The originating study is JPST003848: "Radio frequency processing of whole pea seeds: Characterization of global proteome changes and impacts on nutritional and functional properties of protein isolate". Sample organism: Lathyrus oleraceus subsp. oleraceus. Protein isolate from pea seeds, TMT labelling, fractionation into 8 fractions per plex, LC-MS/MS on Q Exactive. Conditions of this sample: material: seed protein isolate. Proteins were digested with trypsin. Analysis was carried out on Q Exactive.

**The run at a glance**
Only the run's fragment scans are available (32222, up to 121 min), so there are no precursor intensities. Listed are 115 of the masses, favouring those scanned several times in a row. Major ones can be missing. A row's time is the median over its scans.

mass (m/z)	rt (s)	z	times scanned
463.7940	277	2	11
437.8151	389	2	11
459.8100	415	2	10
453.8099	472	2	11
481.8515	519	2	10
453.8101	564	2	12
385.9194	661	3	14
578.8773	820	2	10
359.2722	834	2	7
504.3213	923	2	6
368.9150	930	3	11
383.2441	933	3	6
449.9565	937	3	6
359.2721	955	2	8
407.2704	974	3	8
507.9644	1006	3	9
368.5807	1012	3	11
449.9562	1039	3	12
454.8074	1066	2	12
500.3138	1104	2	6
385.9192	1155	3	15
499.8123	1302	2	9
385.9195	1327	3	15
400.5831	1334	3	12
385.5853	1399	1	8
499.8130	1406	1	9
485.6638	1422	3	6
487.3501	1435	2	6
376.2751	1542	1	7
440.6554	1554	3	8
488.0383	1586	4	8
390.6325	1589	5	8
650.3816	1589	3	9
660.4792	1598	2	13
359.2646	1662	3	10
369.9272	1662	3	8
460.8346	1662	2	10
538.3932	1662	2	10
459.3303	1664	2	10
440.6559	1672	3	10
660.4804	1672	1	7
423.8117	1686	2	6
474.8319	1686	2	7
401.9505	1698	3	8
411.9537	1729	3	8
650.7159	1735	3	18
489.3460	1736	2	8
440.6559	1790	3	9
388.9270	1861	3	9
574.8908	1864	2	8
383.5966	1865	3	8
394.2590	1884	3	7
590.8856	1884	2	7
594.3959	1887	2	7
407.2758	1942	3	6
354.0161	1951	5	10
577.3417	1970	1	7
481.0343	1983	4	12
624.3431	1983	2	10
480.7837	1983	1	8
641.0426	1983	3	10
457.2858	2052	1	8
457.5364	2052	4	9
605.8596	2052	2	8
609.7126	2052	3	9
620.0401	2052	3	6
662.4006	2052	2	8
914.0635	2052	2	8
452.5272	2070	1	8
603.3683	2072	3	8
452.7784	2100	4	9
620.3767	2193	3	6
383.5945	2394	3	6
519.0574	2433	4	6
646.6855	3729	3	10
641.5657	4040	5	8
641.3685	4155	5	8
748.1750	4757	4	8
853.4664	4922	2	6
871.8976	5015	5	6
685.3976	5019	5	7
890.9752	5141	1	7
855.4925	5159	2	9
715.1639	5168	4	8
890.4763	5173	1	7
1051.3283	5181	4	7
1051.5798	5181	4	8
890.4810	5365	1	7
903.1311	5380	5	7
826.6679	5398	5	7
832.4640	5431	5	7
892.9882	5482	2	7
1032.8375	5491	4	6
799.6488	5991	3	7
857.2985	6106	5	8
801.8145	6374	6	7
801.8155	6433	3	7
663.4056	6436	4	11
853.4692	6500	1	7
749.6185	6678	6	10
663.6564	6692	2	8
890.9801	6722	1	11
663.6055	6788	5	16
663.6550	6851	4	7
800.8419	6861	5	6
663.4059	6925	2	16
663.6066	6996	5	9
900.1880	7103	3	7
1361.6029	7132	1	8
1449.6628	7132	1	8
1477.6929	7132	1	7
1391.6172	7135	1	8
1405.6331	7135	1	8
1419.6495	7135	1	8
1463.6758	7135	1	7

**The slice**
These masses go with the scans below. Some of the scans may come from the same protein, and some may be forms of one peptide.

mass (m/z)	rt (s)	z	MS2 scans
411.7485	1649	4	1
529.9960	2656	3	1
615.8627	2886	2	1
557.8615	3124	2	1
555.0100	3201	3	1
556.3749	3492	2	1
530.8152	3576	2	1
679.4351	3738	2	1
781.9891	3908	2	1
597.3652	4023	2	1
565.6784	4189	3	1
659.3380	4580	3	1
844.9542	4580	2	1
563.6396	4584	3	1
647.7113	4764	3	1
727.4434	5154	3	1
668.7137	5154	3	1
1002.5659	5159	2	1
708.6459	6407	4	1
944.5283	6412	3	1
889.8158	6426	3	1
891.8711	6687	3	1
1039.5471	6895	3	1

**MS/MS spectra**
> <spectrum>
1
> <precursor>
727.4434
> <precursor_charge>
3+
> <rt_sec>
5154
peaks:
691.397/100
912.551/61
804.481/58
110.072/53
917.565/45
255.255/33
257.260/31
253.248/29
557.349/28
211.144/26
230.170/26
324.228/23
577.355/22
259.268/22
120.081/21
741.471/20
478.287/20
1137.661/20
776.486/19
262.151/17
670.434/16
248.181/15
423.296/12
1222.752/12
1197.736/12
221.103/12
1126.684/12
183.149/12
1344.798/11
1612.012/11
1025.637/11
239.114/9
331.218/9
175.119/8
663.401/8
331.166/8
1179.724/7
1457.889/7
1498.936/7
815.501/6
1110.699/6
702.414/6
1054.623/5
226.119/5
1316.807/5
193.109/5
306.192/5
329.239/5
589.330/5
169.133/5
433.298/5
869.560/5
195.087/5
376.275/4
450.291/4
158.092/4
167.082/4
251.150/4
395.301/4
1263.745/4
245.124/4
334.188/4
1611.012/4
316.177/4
Peptide matches: {"[TMT6plex]-TFVNILHTIPLIVVESR": "99%"}
Source protein: Coatomer subunit alpha (KIW84_064712, A0A9D4WCI4)
Ion assignments:
y_1	175.119
y_2	262.151
y_5	589.330
y_6	702.414
y_7	815.501
y_8	912.551
y_9	1025.637
y_10	1126.684
y_11	1263.745
b_1	331.218
b_2	478.287
b_3	577.355
b_4	691.397
b_5	804.481
b_6	917.565
b_7	1054.623
y_1-17	158.092
y_2-17	245.124
b_8-18	1137.661
a_2	450.291
a_4	663.401
a_5	776.486
internal IP-28	183.149
internal IP	211.144
internal HT-18	221.103
internal HT	239.114
internal LH	251.150
internal IPL	324.228
internal PLIV	423.296
Imm-H	110.072
Imm-F	120.081
intact tag	230.170

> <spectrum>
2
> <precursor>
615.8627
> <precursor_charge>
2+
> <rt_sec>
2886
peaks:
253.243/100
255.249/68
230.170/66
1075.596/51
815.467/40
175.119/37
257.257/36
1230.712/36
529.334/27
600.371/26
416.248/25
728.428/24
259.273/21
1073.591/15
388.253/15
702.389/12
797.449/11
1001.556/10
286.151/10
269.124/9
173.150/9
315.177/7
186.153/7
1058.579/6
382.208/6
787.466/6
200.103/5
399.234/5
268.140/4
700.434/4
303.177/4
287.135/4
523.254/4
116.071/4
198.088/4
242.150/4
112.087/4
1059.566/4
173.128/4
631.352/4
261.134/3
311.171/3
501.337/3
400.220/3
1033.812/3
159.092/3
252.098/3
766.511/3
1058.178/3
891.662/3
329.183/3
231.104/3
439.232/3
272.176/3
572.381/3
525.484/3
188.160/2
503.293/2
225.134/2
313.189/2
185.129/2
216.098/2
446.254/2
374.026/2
Peptide matches: {"[TMT6plex]-WIAQSLQR": "99%"}
Source protein: arginine--tRNA ligase (KIW84_030766, A0A9D5AWN3)
Ion assignments:
y_1	175.119
y_2	303.177
y_4	503.293
y_5	631.352
y_6	702.389
b_1	416.248
b_2	529.334
b_3	600.371
b_4	728.428
b_5	815.467
y_2-17	286.151
y_3-17	399.234
b_5-18	797.449
a_1	388.253
a_2	501.337
a_3	572.381
a_4	700.434
a_5	787.466
precursor	1230.712
internal AQS-18	269.124
internal AQS	287.135
internal QSL-18	311.171
internal IAQ	313.189
internal QSL	329.183
internal IAQS	400.220
Imm-R-17	112.087
Imm-W	159.092
intact tag	230.170

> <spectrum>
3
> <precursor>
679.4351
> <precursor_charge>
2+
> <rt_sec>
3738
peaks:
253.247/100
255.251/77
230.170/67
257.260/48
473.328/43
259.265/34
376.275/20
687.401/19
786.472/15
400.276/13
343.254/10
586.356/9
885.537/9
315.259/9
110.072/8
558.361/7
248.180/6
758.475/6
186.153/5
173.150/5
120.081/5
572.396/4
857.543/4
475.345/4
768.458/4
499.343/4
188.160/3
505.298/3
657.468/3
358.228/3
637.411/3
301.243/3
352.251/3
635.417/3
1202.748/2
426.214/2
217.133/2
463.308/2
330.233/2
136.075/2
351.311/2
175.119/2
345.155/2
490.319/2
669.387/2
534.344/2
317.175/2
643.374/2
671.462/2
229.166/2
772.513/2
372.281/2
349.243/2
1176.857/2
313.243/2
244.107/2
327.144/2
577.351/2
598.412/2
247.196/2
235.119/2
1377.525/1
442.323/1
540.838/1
Peptide matches: {"[TMT6plex]-LGWTVVPK[TMT6plex]": "99%"}
Source protein: Aminotransferase class I/classII large domain-containing protein (KIW84_072703, A0A9D4ZXV3)
Ion assignments:
y_1	376.275
y_2	473.328
y_3	572.396
y_4	671.462
y_5	772.513
b_1	343.254
b_2	400.276
b_3	586.356
b_4	687.401
b_5	786.472
b_6	885.537
b_4-18	669.387
b_5-18	768.458
a_1	315.259
a_2	372.281
a_3	558.361
a_5	758.475
a_6	857.543
internal GWT-18	327.144
internal GWT	345.155
intact tag	230.170

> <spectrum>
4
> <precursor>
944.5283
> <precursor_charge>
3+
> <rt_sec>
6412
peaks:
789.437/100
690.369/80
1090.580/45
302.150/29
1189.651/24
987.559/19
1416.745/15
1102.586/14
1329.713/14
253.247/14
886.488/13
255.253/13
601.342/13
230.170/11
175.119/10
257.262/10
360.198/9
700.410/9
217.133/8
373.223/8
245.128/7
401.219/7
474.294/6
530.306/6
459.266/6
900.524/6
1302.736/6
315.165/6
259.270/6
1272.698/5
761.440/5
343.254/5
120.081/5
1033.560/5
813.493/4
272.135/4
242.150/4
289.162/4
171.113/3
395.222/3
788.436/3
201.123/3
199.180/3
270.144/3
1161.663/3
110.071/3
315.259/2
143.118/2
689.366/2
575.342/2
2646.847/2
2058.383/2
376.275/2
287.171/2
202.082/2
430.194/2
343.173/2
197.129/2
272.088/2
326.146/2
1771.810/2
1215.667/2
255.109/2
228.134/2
Peptide matches: {"[TMT6plex]-LMTDVPFGVLLSGGLDSSLVAAVANR": "99%"}
Source protein: Asparagine synthetase [glutamine-hydrolyzing] (KIW84_052709, A0A9D5ACB3)
Ion assignments:
y_1	175.119
y_2	289.162
y_3	360.198
y_4	459.266
y_5	530.306
y_6	601.342
y_7	700.410
y_8	813.493
y_9	900.524
y_10	987.559
y_11	1102.586
y_12	1215.667
y_13	1272.698
y_14	1329.713
y_15	1416.745
b_1	343.254
b_2	474.294
b_3	575.342
b_4	690.369
b_5	789.437
b_6	886.488
b_7	1033.560
b_8	1090.580
b_9	1189.651
b_10	1302.736
y_2-17	272.135
y_3-17	343.173
a_1	315.259
a_5	761.440
internal GL-28	143.118
internal GL	171.113
internal VP	197.129
internal LS	201.123
internal SGG	202.082
internal PF-28	217.133
internal GGL	228.134
internal VAA	242.150
internal PF	245.128
internal PFG	302.150
internal LSGG	315.165
internal VPFG	401.219
Imm-F	120.081
intact tag	230.170

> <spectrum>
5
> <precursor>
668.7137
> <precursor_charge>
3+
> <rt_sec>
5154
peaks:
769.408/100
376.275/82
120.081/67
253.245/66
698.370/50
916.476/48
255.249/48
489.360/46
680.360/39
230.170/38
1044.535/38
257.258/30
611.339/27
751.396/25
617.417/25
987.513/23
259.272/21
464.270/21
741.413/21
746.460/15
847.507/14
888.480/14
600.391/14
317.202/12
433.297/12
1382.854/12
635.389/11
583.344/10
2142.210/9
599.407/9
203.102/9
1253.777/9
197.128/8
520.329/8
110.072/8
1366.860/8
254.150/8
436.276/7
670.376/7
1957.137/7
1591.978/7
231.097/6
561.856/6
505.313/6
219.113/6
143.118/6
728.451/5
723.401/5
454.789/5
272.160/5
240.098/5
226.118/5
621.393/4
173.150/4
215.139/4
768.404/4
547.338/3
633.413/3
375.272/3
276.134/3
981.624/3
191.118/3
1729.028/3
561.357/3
Peptide matches: {"[TMT6plex]-SFFSAFAGLTEQIK[TMT6plex]": "99%"}
Source protein: 26S proteasome regulatory subunit RPN7 (KIW84_041995, A0A9D4XE58)
Ion assignments:
y_1	376.275
y_2	489.360
y_3	617.417
y_4	746.460
y_5	847.507
b_1	317.202
b_2	464.270
b_3	611.339
b_4	698.370
b_5	769.408
b_6	916.476
b_7	987.513
b_8	1044.535
y_3-18	599.407
y_3-17	600.391
y_4-18	728.451
b_4-18	680.360
b_5-18	751.396
a_2	436.276
a_3	583.344
a_4	670.376
a_5	741.413
a_6	888.480
internal AF-28	191.118
internal LT-18	197.128
internal TE-28	203.102
internal LT	215.139
internal AF	219.113
internal TE	231.097
internal GLT-18	254.150
internal GLT	272.160
internal FAG	276.134
Imm-F	120.081
intact tag	230.170

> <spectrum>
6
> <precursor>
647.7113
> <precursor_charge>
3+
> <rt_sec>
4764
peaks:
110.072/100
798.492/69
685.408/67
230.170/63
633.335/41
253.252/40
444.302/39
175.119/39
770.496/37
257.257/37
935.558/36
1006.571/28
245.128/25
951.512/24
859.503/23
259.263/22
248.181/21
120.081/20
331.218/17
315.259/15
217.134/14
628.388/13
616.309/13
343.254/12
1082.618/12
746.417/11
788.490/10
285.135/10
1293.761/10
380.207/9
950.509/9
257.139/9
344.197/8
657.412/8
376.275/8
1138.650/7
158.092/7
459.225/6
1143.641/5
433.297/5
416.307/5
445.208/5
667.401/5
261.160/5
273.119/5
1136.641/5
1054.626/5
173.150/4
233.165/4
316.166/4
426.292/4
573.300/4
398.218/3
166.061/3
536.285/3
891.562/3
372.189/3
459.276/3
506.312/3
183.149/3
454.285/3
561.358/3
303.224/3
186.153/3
Peptide matches: {"[TMT6plex]-TLPSGIHFLIPFVDR": "99%"}
Source protein: Band 7 domain-containing protein (KIW84_052216, A0A9D5AEM3)
Ion assignments:
y_1	175.119
y_4	536.285
y_5	633.335
y_6	746.417
y_7	859.503
y_8	1006.571
y_9	1143.641
b_1	331.218
b_2	444.302
b_4	628.388
b_5	685.408
b_6	798.492
b_7	935.558
b_8	1082.618
y_1-17	158.092
y_2-17	273.119
y_3-17	372.189
y_5-17	616.309
b_2-18	426.292
b_5-18	667.401
b_7-18^2+	459.276
a_1	303.224
a_2	416.307
a_5	657.412
a_6	770.496
a_8	1054.626
internal PF-28	217.134
internal FL-28	233.165
internal PF	245.128
internal HF-28	257.139
internal FL	261.160
internal HF	285.135
internal PFV	344.197
internal IHF	398.218
internal PFVD	459.225
Imm-H	110.072
Imm-F	120.081
intact tag	230.170

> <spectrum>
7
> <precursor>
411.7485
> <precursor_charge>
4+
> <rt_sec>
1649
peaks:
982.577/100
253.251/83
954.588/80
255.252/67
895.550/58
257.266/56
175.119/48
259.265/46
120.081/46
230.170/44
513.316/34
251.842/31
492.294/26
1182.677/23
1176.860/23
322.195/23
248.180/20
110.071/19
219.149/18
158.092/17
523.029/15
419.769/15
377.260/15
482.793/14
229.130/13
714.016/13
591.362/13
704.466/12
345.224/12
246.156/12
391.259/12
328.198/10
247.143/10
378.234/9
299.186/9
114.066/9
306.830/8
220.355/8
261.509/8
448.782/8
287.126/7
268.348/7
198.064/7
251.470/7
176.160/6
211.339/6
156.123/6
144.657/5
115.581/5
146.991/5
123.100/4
Peptide matches: {"[TMT6plex]-K[TMT6plex]GHGGSAVFVAR": "99%"}
Source protein: Coatomer subunit alpha (KIW84_064712, A0A9D4WCI4)
Ion assignments:
y_1	175.119
y_2	246.156
y_3	345.224
y_4	492.294
y_5	591.362
b_3^2+	391.259
b_4^2+	419.769
b_5	895.550
b_5^3+	299.186
b_6	982.577
b_6^3+	328.198
y_1-17	158.092
y_2-17	229.130
b_6-18^2+	482.793
a_6	954.588
Imm-H	110.071
Imm-F	120.081
intact tag	230.170

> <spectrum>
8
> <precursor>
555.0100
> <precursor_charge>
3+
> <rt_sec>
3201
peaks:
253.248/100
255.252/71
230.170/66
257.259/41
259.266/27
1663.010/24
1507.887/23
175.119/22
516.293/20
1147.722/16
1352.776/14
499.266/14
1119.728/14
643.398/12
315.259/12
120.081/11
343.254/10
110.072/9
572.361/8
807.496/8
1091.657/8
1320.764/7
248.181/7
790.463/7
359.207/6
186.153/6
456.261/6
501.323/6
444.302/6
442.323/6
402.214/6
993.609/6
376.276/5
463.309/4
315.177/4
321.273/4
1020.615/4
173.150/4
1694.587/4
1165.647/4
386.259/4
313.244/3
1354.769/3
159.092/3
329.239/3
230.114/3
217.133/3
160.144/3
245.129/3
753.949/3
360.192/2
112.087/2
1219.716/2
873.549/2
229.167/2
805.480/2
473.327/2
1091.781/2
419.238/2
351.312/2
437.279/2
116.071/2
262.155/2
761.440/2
Peptide matches: {"[TMT6plex]-ITQAFK[TMT6plex]PPFR": "99%"}
Source protein: AP-4 complex subunit mu (KIW84_050510, A0A9D4WLE5)
Ion assignments:
y_1	175.119
y_3	419.238
y_4	516.293
y_5	873.549
y_5^2+	437.279
y_6	1020.615
y_7	1091.657
y_8	1219.716
y_9	1320.764
b_1	343.254
b_2	444.302
b_3	572.361
b_4	643.398
b_5	790.463
b_6	1147.722
y_3-17	402.214
y_4-17	499.266
a_1	315.259
a_6	1119.728
precursor	1663.010
Imm-R-17	112.087
Imm-F	120.081
intact tag	230.170

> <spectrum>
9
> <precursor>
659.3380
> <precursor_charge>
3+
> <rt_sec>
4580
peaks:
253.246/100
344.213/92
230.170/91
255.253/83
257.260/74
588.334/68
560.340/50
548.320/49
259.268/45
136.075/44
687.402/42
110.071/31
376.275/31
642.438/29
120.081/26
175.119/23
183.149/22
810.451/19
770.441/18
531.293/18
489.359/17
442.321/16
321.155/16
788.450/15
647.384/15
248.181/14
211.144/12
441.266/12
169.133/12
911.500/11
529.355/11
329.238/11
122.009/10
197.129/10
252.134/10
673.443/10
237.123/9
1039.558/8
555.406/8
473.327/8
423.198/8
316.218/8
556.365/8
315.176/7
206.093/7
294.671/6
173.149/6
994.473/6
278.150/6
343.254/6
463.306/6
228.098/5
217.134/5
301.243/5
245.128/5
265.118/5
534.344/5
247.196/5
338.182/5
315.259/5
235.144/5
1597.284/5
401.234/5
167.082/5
Peptide matches: {"[+229.1629]-NPFVTC[+45.9877]GATYVPIYR": "90%"}
Source protein: Coatomer subunit alpha (KIW84_064712, A0A9D4WCI4)
Ion assignments:
y_1	175.119
y_2	338.182
y_4	548.320
y_5	647.384
y_6	810.451
y_7	911.500
y_9	1039.558
b_1	344.213
b_2	441.266
b_3	588.334
b_4	687.402
b_5	788.450
b_7	994.473
y_2-17	321.155
y_4-17	531.293
b_5-18	770.441
a_1	316.218
a_3	560.340
internal VP-28	169.133
internal PI-28	183.149
internal VP	197.129
internal PI	211.144
internal PF-28	217.134
internal TY-28	237.123
internal PF	245.128
internal TY	265.118
Imm-F	120.081
Imm-Y	136.075
intact tag	230.170

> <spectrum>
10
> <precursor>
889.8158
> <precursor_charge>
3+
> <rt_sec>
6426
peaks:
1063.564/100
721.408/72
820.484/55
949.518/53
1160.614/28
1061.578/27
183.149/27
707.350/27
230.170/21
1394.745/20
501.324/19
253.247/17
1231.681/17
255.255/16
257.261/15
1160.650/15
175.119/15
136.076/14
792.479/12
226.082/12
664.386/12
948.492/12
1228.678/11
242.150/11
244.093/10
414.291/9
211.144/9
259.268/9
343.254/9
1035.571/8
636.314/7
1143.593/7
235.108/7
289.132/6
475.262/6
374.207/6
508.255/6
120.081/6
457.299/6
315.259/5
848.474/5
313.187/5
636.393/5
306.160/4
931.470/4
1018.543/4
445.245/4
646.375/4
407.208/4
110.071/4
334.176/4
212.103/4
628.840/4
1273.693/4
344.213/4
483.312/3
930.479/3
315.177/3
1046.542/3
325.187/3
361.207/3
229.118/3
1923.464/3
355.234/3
Peptide matches: {"[TMT6plex]-LASYGVENPIYAVIQLAQTTMR": "99%"}
Source protein: Band 7 domain-containing protein (KIW84_052216, A0A9D5AEM3)
Ion assignments:
y_1	175.119
y_2	306.160
y_3	407.208
y_4	508.255
y_5	636.314
y_6	707.350
y_8	948.492
y_9	1061.578
y_10	1160.650
y_11	1231.681
y_12	1394.745
b_1	343.254
b_2	414.291
b_3	501.324
b_4	664.386
b_5	721.408
b_6	820.484
b_7	949.518
b_8	1063.564
b_9	1160.614
b_10	1273.693
y_2-17	289.132
y_8-18	930.479
y_8-17	931.470
b_3-18	483.312
b_4-18	646.375
b_8-17	1046.542
b_9-17	1143.593
a_1	315.259
a_4	636.393
a_6	792.479
a_8	1035.571
internal PI-28	183.149
internal PI	211.144
internal NP	212.103
internal EN-18	226.082
internal VE	229.118
internal YA	235.108
internal IQ	242.150
internal EN	244.093
internal QLA	313.187
internal NPI	325.187
internal YAV	334.176
internal IQL	355.234
internal PIY	374.207
internal PIYA	445.245
Imm-Y	136.076
intact tag	230.170

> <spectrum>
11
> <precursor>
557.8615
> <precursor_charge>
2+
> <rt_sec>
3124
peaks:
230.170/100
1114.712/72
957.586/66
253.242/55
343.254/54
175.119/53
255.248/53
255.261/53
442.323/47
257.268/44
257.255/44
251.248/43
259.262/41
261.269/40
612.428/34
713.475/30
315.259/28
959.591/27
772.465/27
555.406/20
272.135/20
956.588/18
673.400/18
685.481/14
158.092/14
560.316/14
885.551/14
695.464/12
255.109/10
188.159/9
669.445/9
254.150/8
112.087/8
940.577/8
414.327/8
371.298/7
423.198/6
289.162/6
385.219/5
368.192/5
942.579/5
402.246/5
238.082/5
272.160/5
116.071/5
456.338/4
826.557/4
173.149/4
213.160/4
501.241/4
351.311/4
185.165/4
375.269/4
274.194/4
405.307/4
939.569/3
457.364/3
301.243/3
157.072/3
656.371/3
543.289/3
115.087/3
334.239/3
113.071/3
Peptide matches: {"[TMT6plex]-LVLGTLNR": "99%"}
Source protein: C2H2-type domain-containing protein (KIW84_057156, A0A9D4X1F1)
Ion assignments:
y_1	175.119
y_2	289.162
y_3	402.246
y_5	560.316
y_6	673.400
y_7	772.465
b_1	343.254
b_2	442.323
b_3	555.406
b_4	612.428
b_5	713.475
b_6	826.557
y_1-17	158.092
y_2-17	272.135
y_3-17	385.219
y_5-17	543.289
y_6-17	656.371
b_5-18	695.464
a_1	315.259
a_2	414.327
a_5	685.481
precursor	1114.712
internal LGT-18	254.150
internal LGT	272.160
Imm-R-17	112.087
intact tag	230.170

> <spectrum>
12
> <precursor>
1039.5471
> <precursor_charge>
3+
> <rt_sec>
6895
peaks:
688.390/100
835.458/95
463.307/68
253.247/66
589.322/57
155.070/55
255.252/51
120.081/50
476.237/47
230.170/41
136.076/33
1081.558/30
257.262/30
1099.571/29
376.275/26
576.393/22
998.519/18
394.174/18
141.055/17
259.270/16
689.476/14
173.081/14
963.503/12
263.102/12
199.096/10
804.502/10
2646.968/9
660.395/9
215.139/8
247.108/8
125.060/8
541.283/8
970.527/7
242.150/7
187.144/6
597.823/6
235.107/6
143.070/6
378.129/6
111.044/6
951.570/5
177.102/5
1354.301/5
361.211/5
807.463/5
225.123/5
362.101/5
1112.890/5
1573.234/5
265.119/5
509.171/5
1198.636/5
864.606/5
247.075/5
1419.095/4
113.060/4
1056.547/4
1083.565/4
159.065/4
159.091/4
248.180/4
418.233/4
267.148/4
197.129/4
Peptide matches: {"[TMT6plex]-MDLVFYTLQLGFFDMDFDLISK[TMT6plex]": "98%"}
Source protein: 26S proteasome regulatory subunit RPN7 (KIW84_041995, A0A9D4XE58)
Ion assignments:
y_1	376.275
y_2	463.307
y_3	576.393
y_4	689.476
y_5	804.502
y_6	951.570
b_1	361.211
b_2	476.237
b_3	589.322
b_4	688.390
b_5	835.458
b_6	998.519
b_7	1099.571
b_7-18	1081.558
a_4	660.395
a_5	807.463
a_6	970.527
internal TL-28	187.144
internal TL-18	197.129
internal TL	215.139
internal FD-28	235.107
internal LQ	242.150
internal DM	247.075
internal YT-18	247.108
internal FD	263.102
internal YT	265.119
internal DMD	362.101
internal DFD	378.129
internal FDMD	509.171
Imm-F	120.081
Imm-Y	136.076
intact tag	230.170

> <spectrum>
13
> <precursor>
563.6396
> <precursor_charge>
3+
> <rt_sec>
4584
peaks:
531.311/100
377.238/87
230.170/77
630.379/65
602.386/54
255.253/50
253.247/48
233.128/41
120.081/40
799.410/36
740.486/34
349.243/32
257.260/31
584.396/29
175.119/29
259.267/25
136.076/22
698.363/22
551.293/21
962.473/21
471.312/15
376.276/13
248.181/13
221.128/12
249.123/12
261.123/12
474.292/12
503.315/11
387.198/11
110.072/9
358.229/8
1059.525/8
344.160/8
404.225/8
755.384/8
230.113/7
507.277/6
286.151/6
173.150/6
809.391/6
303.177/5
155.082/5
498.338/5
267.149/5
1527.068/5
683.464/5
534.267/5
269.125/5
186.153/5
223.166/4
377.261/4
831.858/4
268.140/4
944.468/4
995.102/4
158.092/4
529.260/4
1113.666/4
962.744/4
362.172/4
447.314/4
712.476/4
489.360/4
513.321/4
Peptide matches: {"[TMT6plex]-FPGVPYTFFTQR": "99%"}
Source protein: Phospholipase D (KIW84_058313, A0A9D4X3I6)
Ion assignments:
y_1	175.119
y_2	303.177
y_3	404.225
y_4	551.293
y_5	698.363
y_6	799.410
y_7	962.473
y_8	1059.525
b_1	377.238
b_2	474.292
b_3	531.311
b_4	630.379
y_1-17	158.092
y_2-17	286.151
y_3-17	387.198
y_4-17	534.267
y_7-18	944.468
a_1	349.243
a_3	503.315
a_4	602.386
internal PG	155.082
internal TF-28	221.128
internal TQ	230.113
internal PY-28	233.128
internal TF	249.123
internal PY	261.123
internal PYT-18	344.160
internal PYT	362.172
Imm-F	120.081
Imm-Y	136.076
intact tag	230.170

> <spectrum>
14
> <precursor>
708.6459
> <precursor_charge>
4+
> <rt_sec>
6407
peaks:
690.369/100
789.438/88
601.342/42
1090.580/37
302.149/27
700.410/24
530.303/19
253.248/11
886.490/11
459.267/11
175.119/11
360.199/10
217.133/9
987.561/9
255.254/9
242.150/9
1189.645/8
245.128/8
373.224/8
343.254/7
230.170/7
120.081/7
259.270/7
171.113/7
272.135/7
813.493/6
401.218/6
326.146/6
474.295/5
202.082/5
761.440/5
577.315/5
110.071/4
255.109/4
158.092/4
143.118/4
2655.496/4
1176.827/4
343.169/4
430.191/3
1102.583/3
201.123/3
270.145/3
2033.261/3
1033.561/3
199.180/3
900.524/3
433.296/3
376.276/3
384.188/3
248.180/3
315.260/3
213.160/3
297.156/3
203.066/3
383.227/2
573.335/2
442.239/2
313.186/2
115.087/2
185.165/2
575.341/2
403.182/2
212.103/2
Same neutral mass as scan 4, in a different charge state and at about the same time. Shared peaks include that scan's y_4, y_5, y_6, y_7, y_8, y_9, y_10 and y_11.
Peptide matches: {"[TMT6plex]-LMTDVPFGVLLSGGLDSSLVAAVANR": "99%"}
Source protein: Asparagine synthetase [glutamine-hydrolyzing] (KIW84_052709, A0A9D5ACB3)
Ion assignments:
y_1	175.119
y_3	360.199
y_4	459.267
y_5	530.303
y_6	601.342
y_7	700.410
y_8	813.493
y_9	900.524
y_10	987.561
y_11	1102.583
b_1	343.254
b_2	474.295
b_3	575.341
b_4	690.369
b_5	789.438
b_6	886.490
b_7	1033.561
b_8	1090.580
b_9	1189.645
y_1-17	158.092
y_2-17	272.135
y_3-17	343.169
y_4-17	442.239
a_1	315.260
a_5	761.440
internal GL-28	143.118
internal GL	171.113
internal VL-28	185.165
internal LS	201.123
internal SGG	202.082
internal DS	203.066
internal VL	213.160
internal PF-28	217.133
internal VAA	242.150
internal PF	245.128
internal PFG	302.149
internal AAVA	313.186
internal VPFG	401.218
internal LDSS	403.182
Imm-F	120.081
intact tag	230.170

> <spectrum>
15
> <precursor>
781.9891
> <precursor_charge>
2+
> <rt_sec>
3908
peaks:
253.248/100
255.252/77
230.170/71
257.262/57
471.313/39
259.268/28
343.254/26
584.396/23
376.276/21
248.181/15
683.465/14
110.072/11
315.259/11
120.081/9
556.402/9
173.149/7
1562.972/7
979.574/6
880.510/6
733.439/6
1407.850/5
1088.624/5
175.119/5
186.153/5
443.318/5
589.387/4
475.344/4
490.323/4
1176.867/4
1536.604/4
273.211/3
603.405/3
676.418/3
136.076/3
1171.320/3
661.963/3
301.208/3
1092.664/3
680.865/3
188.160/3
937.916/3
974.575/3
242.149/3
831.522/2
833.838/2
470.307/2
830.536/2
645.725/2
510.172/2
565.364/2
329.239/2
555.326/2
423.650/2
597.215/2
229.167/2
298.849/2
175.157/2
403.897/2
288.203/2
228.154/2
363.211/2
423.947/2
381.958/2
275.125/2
Peptide matches: {"[TMT6plex]-LQIVFGSNVK[TMT6plex]": "99%"}
Source protein: Aminotransferase class I/classII large domain-containing protein (KIW84_072703, A0A9D4ZXV3)
Ion assignments:
y_1	376.276
y_2	475.344
y_3	589.387
y_4	676.418
y_5	733.439
y_6	880.510
y_7	979.574
y_8	1092.664
b_1	343.254
b_2	471.313
b_3	584.396
b_4	683.465
b_5	830.536
b_8	1088.624
a_1	315.259
a_2	443.318
a_3	556.402
precursor	1562.972
Imm-F	120.081
intact tag	230.170

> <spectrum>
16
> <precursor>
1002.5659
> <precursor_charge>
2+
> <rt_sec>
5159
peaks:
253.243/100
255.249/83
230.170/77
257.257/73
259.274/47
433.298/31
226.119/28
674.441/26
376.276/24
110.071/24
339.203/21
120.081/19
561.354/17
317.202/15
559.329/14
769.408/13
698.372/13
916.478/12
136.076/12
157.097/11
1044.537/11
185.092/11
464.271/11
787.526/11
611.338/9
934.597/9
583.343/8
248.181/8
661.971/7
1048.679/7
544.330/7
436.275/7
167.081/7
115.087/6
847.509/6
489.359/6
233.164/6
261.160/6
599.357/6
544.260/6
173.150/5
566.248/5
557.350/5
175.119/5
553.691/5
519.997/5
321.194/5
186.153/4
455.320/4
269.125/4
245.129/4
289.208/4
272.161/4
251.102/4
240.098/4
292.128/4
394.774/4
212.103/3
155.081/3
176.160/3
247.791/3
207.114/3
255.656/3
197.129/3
The same neutral mass as scan 5, in a different charge state and at about the same time. Shared peaks include scan 5's b_3, b_4, b_5, b_6, b_8, y_1, y_2 and y_5.
Peptide matches: {"[TMT6plex]-SFFSAFAGLTEQIK[TMT6plex]": "99%"}
Source protein: 26S proteasome regulatory subunit RPN7 (KIW84_041995, A0A9D4XE58)
Ion assignments:
y_1	376.276
y_2	489.359
y_5	847.509
b_1	317.202
b_2	464.271
b_3	611.338
b_4	698.372
b_5	769.408
b_6	916.478
b_8	1044.537
a_1	289.208
a_2	436.275
a_3	583.343
Imm-F	120.081
intact tag	230.170

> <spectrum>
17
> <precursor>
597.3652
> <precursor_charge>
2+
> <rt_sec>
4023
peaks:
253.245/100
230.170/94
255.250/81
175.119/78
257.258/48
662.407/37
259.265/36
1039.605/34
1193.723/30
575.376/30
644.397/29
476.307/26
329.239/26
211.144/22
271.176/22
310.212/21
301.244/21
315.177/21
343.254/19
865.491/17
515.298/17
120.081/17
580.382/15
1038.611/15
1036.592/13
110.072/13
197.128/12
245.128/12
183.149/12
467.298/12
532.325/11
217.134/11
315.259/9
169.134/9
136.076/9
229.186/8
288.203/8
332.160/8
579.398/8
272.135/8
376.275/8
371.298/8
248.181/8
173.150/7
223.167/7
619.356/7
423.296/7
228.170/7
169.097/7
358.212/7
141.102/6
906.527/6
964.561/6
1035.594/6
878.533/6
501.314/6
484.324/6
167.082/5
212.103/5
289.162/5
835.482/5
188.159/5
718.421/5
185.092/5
Peptide matches: {"[TMT6plex]-VFVSPFLR": "99%"}
Source protein: Phosphoglycerate mutase family protein (KIW84_046370, A0A9D4XLU5)
Ion assignments:
y_1	175.119
y_2	288.203
y_4	532.325
y_5	619.356
y_6	718.421
y_7	865.491
b_1	329.239
b_2	476.307
b_3	575.376
b_4	662.407
b_6	906.527
y_2-17	271.176
y_4-17	515.298
b_4-18	644.397
a_1	301.244
a_6	878.533
precursor	1193.723
internal SPF	332.160
internal PFL	358.212
Imm-F	120.081
intact tag	230.170

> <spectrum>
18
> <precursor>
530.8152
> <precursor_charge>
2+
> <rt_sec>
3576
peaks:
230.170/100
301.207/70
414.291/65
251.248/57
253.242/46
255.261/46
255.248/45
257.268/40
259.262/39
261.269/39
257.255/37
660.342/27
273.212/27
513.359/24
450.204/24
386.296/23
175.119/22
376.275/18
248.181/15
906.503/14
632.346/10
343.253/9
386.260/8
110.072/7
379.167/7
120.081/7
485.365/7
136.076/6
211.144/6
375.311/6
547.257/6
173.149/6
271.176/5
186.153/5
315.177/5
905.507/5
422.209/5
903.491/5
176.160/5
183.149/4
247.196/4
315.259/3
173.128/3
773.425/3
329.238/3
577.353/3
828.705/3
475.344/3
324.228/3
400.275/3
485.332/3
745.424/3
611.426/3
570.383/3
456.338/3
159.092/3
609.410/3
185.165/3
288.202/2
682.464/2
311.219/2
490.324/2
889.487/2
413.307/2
Peptide matches: {"[+229.1629]-C[+45.9877]APLILR": "90%"}
Source protein: L-ascorbate peroxidase, cytosolic (APX1, P48534)
Ion assignments:
y_1	175.119
y_2	288.202
y_5	611.426
y_6	682.464
b_1	379.167
b_2	450.204
b_3	547.257
b_4	660.342
b_5	773.425
y_2-17	271.176
a_2	422.209
a_4	632.346
intact tag	230.170

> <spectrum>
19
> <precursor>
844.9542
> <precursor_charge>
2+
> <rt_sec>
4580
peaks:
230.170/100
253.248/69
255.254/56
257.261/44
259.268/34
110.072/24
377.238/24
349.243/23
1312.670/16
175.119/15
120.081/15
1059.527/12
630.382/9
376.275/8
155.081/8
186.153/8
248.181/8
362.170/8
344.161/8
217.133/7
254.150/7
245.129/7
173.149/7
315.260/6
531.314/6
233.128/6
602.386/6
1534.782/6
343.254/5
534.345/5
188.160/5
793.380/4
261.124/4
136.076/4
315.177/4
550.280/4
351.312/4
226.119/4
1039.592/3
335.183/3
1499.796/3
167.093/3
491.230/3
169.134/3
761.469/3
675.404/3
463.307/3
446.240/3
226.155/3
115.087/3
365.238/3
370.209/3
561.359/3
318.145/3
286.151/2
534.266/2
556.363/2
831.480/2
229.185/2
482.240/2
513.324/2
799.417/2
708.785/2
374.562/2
The same neutral mass as scan 13, at another charge and at about the same time. Recurring here: that scan's b_1, b_3, b_4, y_1, y_6 and y_8.
Peptide matches: {"[TMT6plex]-FPGVPYTFFTQR": "90%"}
Source protein: Phospholipase D (KIW84_058313, A0A9D4X3I6)
Ion assignments:
y_1	175.119
y_6	799.417
y_8	1059.527
y_11	1312.670
b_1	377.238
b_3	531.314
b_4	630.382
y_2-17	286.151
y_4-17	534.266
a_1	349.243
a_4	602.386
Imm-F	120.081
Imm-Y	136.076
intact tag	230.170

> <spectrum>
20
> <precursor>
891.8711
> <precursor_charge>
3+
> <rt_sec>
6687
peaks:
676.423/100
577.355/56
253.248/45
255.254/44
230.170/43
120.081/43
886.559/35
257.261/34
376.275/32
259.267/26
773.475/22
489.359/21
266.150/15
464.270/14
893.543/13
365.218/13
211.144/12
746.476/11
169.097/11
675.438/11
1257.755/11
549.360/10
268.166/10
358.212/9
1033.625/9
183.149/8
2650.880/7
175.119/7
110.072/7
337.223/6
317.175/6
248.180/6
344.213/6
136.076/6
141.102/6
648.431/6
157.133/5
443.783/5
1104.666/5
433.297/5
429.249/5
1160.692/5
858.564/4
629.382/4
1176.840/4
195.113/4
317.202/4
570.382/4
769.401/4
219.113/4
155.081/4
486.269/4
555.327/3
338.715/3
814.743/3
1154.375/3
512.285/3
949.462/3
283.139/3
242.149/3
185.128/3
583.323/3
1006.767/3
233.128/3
Peptide matches: {"[TMT6plex]-SFLVPLFALQAPPAVFAWIK[TMT6plex]": "99%"}
Source protein: Uncharacterized protein (KIW84_071702, A0A9D4VJF0)
Ion assignments:
y_1	376.275
y_2	489.359
y_3	675.438
y_4	746.476
y_5	893.543
y_8	1160.692
y_9	1257.755
y_9^2+	629.382
b_1	317.202
b_2	464.270
b_3	577.355
b_4	676.423
b_5	773.475
b_6	886.559
b_7	1033.625
b_8	1104.666
a_3	549.360
a_4	648.431
a_6	858.564
internal AP-28	141.102
internal AL-28	157.133
internal AP	169.097
internal PL-28	183.149
internal AL	185.128
internal PP	195.113
internal PL	211.144
internal FA	219.113
internal LQ	242.149
internal APP	266.150
internal PAV	268.166
internal PLF	358.212
internal PPAV	365.218
internal PLFA	429.249
internal PAVFA	486.269
internal PPAVF	512.285
internal PPAVFA	583.323
Imm-F	120.081
intact tag	230.170

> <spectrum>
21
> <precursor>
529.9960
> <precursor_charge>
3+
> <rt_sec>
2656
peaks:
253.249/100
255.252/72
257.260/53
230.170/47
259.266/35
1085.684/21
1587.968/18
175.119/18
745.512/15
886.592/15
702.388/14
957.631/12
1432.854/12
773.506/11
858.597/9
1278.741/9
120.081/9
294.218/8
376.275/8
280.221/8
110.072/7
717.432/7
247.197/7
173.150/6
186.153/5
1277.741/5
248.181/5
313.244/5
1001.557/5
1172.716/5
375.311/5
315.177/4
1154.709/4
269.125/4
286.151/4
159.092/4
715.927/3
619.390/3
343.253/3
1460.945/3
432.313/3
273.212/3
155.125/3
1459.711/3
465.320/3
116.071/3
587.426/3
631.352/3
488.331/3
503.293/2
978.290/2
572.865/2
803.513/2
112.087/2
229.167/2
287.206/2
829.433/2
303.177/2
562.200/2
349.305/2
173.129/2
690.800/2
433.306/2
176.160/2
Compared with scan 2, this peptide measures about 357.26 Da heavier. Recurring here: scan 2's y_1, y_2, y_4, y_5 and y_6. Moved by the same mass: that scan's b_1 to 773.506 (b_2 here), b_2 to 886.592 (b_3 here), b_3 to 957.631 (b_4 here), b_4 to 1085.684 (b_5 here), b_5 to 1172.716 (b_6 here).
Peptide matches: {"[TMT6plex]-K[TMT6plex]WIAQSLQR": "99%"}
Source protein: arginine--tRNA ligase (KIW84_030766, A0A9D5AWN3)
Ion assignments:
y_1	175.119
y_2	303.177
y_4	503.293
y_5	631.352
y_6	702.388
y_8	1001.557
b_1	587.426
b_1^2+	294.218
b_2	773.506
b_3	886.592
b_4	957.631
b_5	1085.684
b_6	1172.716
y_2-17	286.151
b_6-18	1154.709
a_2	745.512
a_3	858.597
precursor	1587.968
Imm-R-17	112.087
Imm-W	159.092
intact tag	230.170

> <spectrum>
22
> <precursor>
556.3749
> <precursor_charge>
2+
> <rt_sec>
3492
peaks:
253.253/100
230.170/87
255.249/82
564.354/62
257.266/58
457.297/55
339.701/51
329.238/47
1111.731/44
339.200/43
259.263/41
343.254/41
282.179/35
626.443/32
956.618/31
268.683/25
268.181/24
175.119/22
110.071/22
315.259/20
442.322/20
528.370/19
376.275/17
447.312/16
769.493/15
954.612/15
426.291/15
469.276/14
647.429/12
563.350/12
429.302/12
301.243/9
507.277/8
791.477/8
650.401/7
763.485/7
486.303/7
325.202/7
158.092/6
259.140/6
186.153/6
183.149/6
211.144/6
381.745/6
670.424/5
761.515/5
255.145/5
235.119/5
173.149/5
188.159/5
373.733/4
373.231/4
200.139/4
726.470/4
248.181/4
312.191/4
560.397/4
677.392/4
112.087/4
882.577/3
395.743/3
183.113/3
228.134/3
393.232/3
Peptide matches: {"[TMT6plex]-IVLAPLTR": "90%"}
Source protein: 12-oxophytodienoate reductase 1 (KIW84_060012, A0A9D4VYV4)
Ion assignments:
y_1	175.119
y_4	486.303
y_6	670.424
y_7	769.493
b_1	343.254
b_2	442.322
b_4	626.443
y_1-17	158.092
y_2-17	259.140
y_4-17	469.276
a_1	315.259
precursor	1111.731
Imm-R-17	112.087
intact tag	230.170
Likely also present: [TMT6plex]-VPHNIIISLAK[TMT6plex]/3 at m/z 555.03, with y_1 376.275, b_2 426.291, y_2 447.312, y_3 560.397, b_3 563.350, y_4 647.429, b_4 677.392

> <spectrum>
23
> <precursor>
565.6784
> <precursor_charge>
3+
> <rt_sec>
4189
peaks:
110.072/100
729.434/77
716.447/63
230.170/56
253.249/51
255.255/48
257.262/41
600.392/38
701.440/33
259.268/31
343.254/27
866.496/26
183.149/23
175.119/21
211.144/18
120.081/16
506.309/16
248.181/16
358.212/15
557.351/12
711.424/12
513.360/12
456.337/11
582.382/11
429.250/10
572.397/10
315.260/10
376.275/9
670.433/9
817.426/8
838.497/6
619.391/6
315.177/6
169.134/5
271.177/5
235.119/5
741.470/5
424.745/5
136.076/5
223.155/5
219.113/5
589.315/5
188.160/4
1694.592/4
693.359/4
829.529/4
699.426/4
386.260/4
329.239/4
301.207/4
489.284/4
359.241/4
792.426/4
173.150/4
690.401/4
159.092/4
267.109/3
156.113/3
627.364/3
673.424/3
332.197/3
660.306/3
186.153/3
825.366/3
Peptide matches: {"[TMT6plex]-ILGSEHLPIFALR": "99%"}
Source protein: K Homology domain-containing protein (KIW84_061561, A0A9D4W5D4)
Ion assignments:
y_1	175.119
y_3	359.241
y_4	506.309
y_5	619.391
y_6	716.447
y_7	829.529
b_1	343.254
b_2	456.337
b_3	513.360
b_4	600.392
b_5	729.434
b_6	866.496
y_2-17	271.177
y_4-17	489.284
y_6-17	699.426
b_4-18	582.382
b_5-18	711.424
b_6-18^2+	424.745
a_1	315.260
a_4	572.397
a_5	701.440
a_6	838.497
internal LP-28	183.149
internal LP	211.144
internal FA	219.113
internal EH	267.109
internal IFA	332.197
internal PIF	358.212
internal PIFA	429.250
Imm-H	110.072
Imm-F	120.081
intact tag	230.170

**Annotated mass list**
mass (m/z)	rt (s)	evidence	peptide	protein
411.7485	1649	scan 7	[TMT6plex]-K[TMT6plex]GHGGSAVFVAR	Coatomer subunit alpha (A0A9D4WCI4)
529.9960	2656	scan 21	[TMT6plex]-K[TMT6plex]WIAQSLQR	arginine--tRNA ligase (A0A9D5AWN3)
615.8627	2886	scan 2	[TMT6plex]-WIAQSLQR	arginine--tRNA ligase (A0A9D5AWN3)
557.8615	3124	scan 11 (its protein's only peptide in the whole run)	[TMT6plex]-LVLGTLNR	C2H2-type domain-containing protein (A0A9D4X1F1) (rests on one peptide)
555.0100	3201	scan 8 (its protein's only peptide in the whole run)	[TMT6plex]-ITQAFK[TMT6plex]PPFR	AP-4 complex subunit mu (A0A9D4WLE5) (rests on one peptide)
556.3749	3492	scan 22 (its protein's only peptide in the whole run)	[TMT6plex]-IVLAPLTR	12-oxophytodienoate reductase 1 (A0A9D4VYV4) (rests on one peptide)
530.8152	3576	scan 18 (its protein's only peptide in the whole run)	[+229.1629]-C[+45.9877]APLILR	APX1 (rests on one peptide)
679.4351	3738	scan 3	[TMT6plex]-LGWTVVPK[TMT6plex]	Aminotransferase class I/classII large domain-containing protein (A0A9D4ZXV3)
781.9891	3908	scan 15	[TMT6plex]-LQIVFGSNVK[TMT6plex]	Aminotransferase class I/classII large domain-containing protein (A0A9D4ZXV3)
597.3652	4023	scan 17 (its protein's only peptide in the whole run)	[TMT6plex]-VFVSPFLR	Phosphoglycerate mutase family protein (A0A9D4XLU5) (rests on one peptide)
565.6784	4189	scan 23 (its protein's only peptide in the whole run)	[TMT6plex]-ILGSEHLPIFALR	K Homology domain-containing protein (A0A9D4W5D4) (rests on one peptide)
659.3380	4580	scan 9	[+229.1629]-NPFVTC[+45.9877]GATYVPIYR	Coatomer subunit alpha (A0A9D4WCI4)
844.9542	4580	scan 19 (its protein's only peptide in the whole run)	[TMT6plex]-FPGVPYTFFTQR	Phospholipase D (A0A9D4X3I6) (rests on one peptide)
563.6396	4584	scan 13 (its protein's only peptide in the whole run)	[TMT6plex]-FPGVPYTFFTQR	Phospholipase D (A0A9D4X3I6) (rests on one peptide)
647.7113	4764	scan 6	[TMT6plex]-TLPSGIHFLIPFVDR	Band 7 domain-containing protein (A0A9D5AEM3)
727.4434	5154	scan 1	[TMT6plex]-TFVNILHTIPLIVVESR	Coatomer subunit alpha (A0A9D4WCI4)
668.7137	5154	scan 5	[TMT6plex]-SFFSAFAGLTEQIK[TMT6plex]	26S proteasome regulatory subunit RPN7 (A0A9D4XE58)
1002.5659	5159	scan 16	[TMT6plex]-SFFSAFAGLTEQIK[TMT6plex]	26S proteasome regulatory subunit RPN7 (A0A9D4XE58)
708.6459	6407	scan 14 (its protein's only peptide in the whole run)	[TMT6plex]-LMTDVPFGVLLSGGLDSSLVAAVANR	Asparagine synthetase [glutamine-hydrolyzing] (A0A9D5ACB3) (rests on one peptide)
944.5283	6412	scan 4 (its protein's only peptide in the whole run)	[TMT6plex]-LMTDVPFGVLLSGGLDSSLVAAVANR	Asparagine synthetase [glutamine-hydrolyzing] (A0A9D5ACB3) (rests on one peptide)
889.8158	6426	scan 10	[TMT6plex]-LASYGVENPIYAVIQLAQTTMR	Band 7 domain-containing protein (A0A9D5AEM3)
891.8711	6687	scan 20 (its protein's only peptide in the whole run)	[TMT6plex]-SFLVPLFALQAPPAVFAWIK[TMT6plex]	Uncharacterized protein (A0A9D4VJF0) (rests on one peptide)
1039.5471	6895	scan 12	[TMT6plex]-MDLVFYTLQLGFFDMDFDLISK[TMT6plex]	26S proteasome regulatory subunit RPN7 (A0A9D4XE58)

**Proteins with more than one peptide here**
- Scans 1, 7 and 9: 3 peptides of Coatomer subunit alpha (KIW84_064712, A0A9D4WCI4). These scans cover residues 411-422, 1025-1041 and 1158-1172 of its 1218 residues.
- Scans 2 and 21: 2 peptides of arginine--tRNA ligase (KIW84_030766, A0A9D5AWN3). These scans cover residues 108-116 of its 595 residues.
- Scans 3 and 15: 2 peptides of Aminotransferase class I/classII large domain-containing protein (KIW84_072703, A0A9D4ZXV3). These scans cover residues 179-188 and 323-330 of its 470 residues.
- Scans 5, 12 and 16: 2 peptides of 26S proteasome regulatory subunit RPN7 (KIW84_041995, A0A9D4XE58). These scans cover residues 137-158 and 269-282 of its 388 residues.
- Scans 6 and 10: 2 peptides of Band 7 domain-containing protein (KIW84_052216, A0A9D5AEM3). These scans cover residues 86-100 and 142-163 of its 409 residues.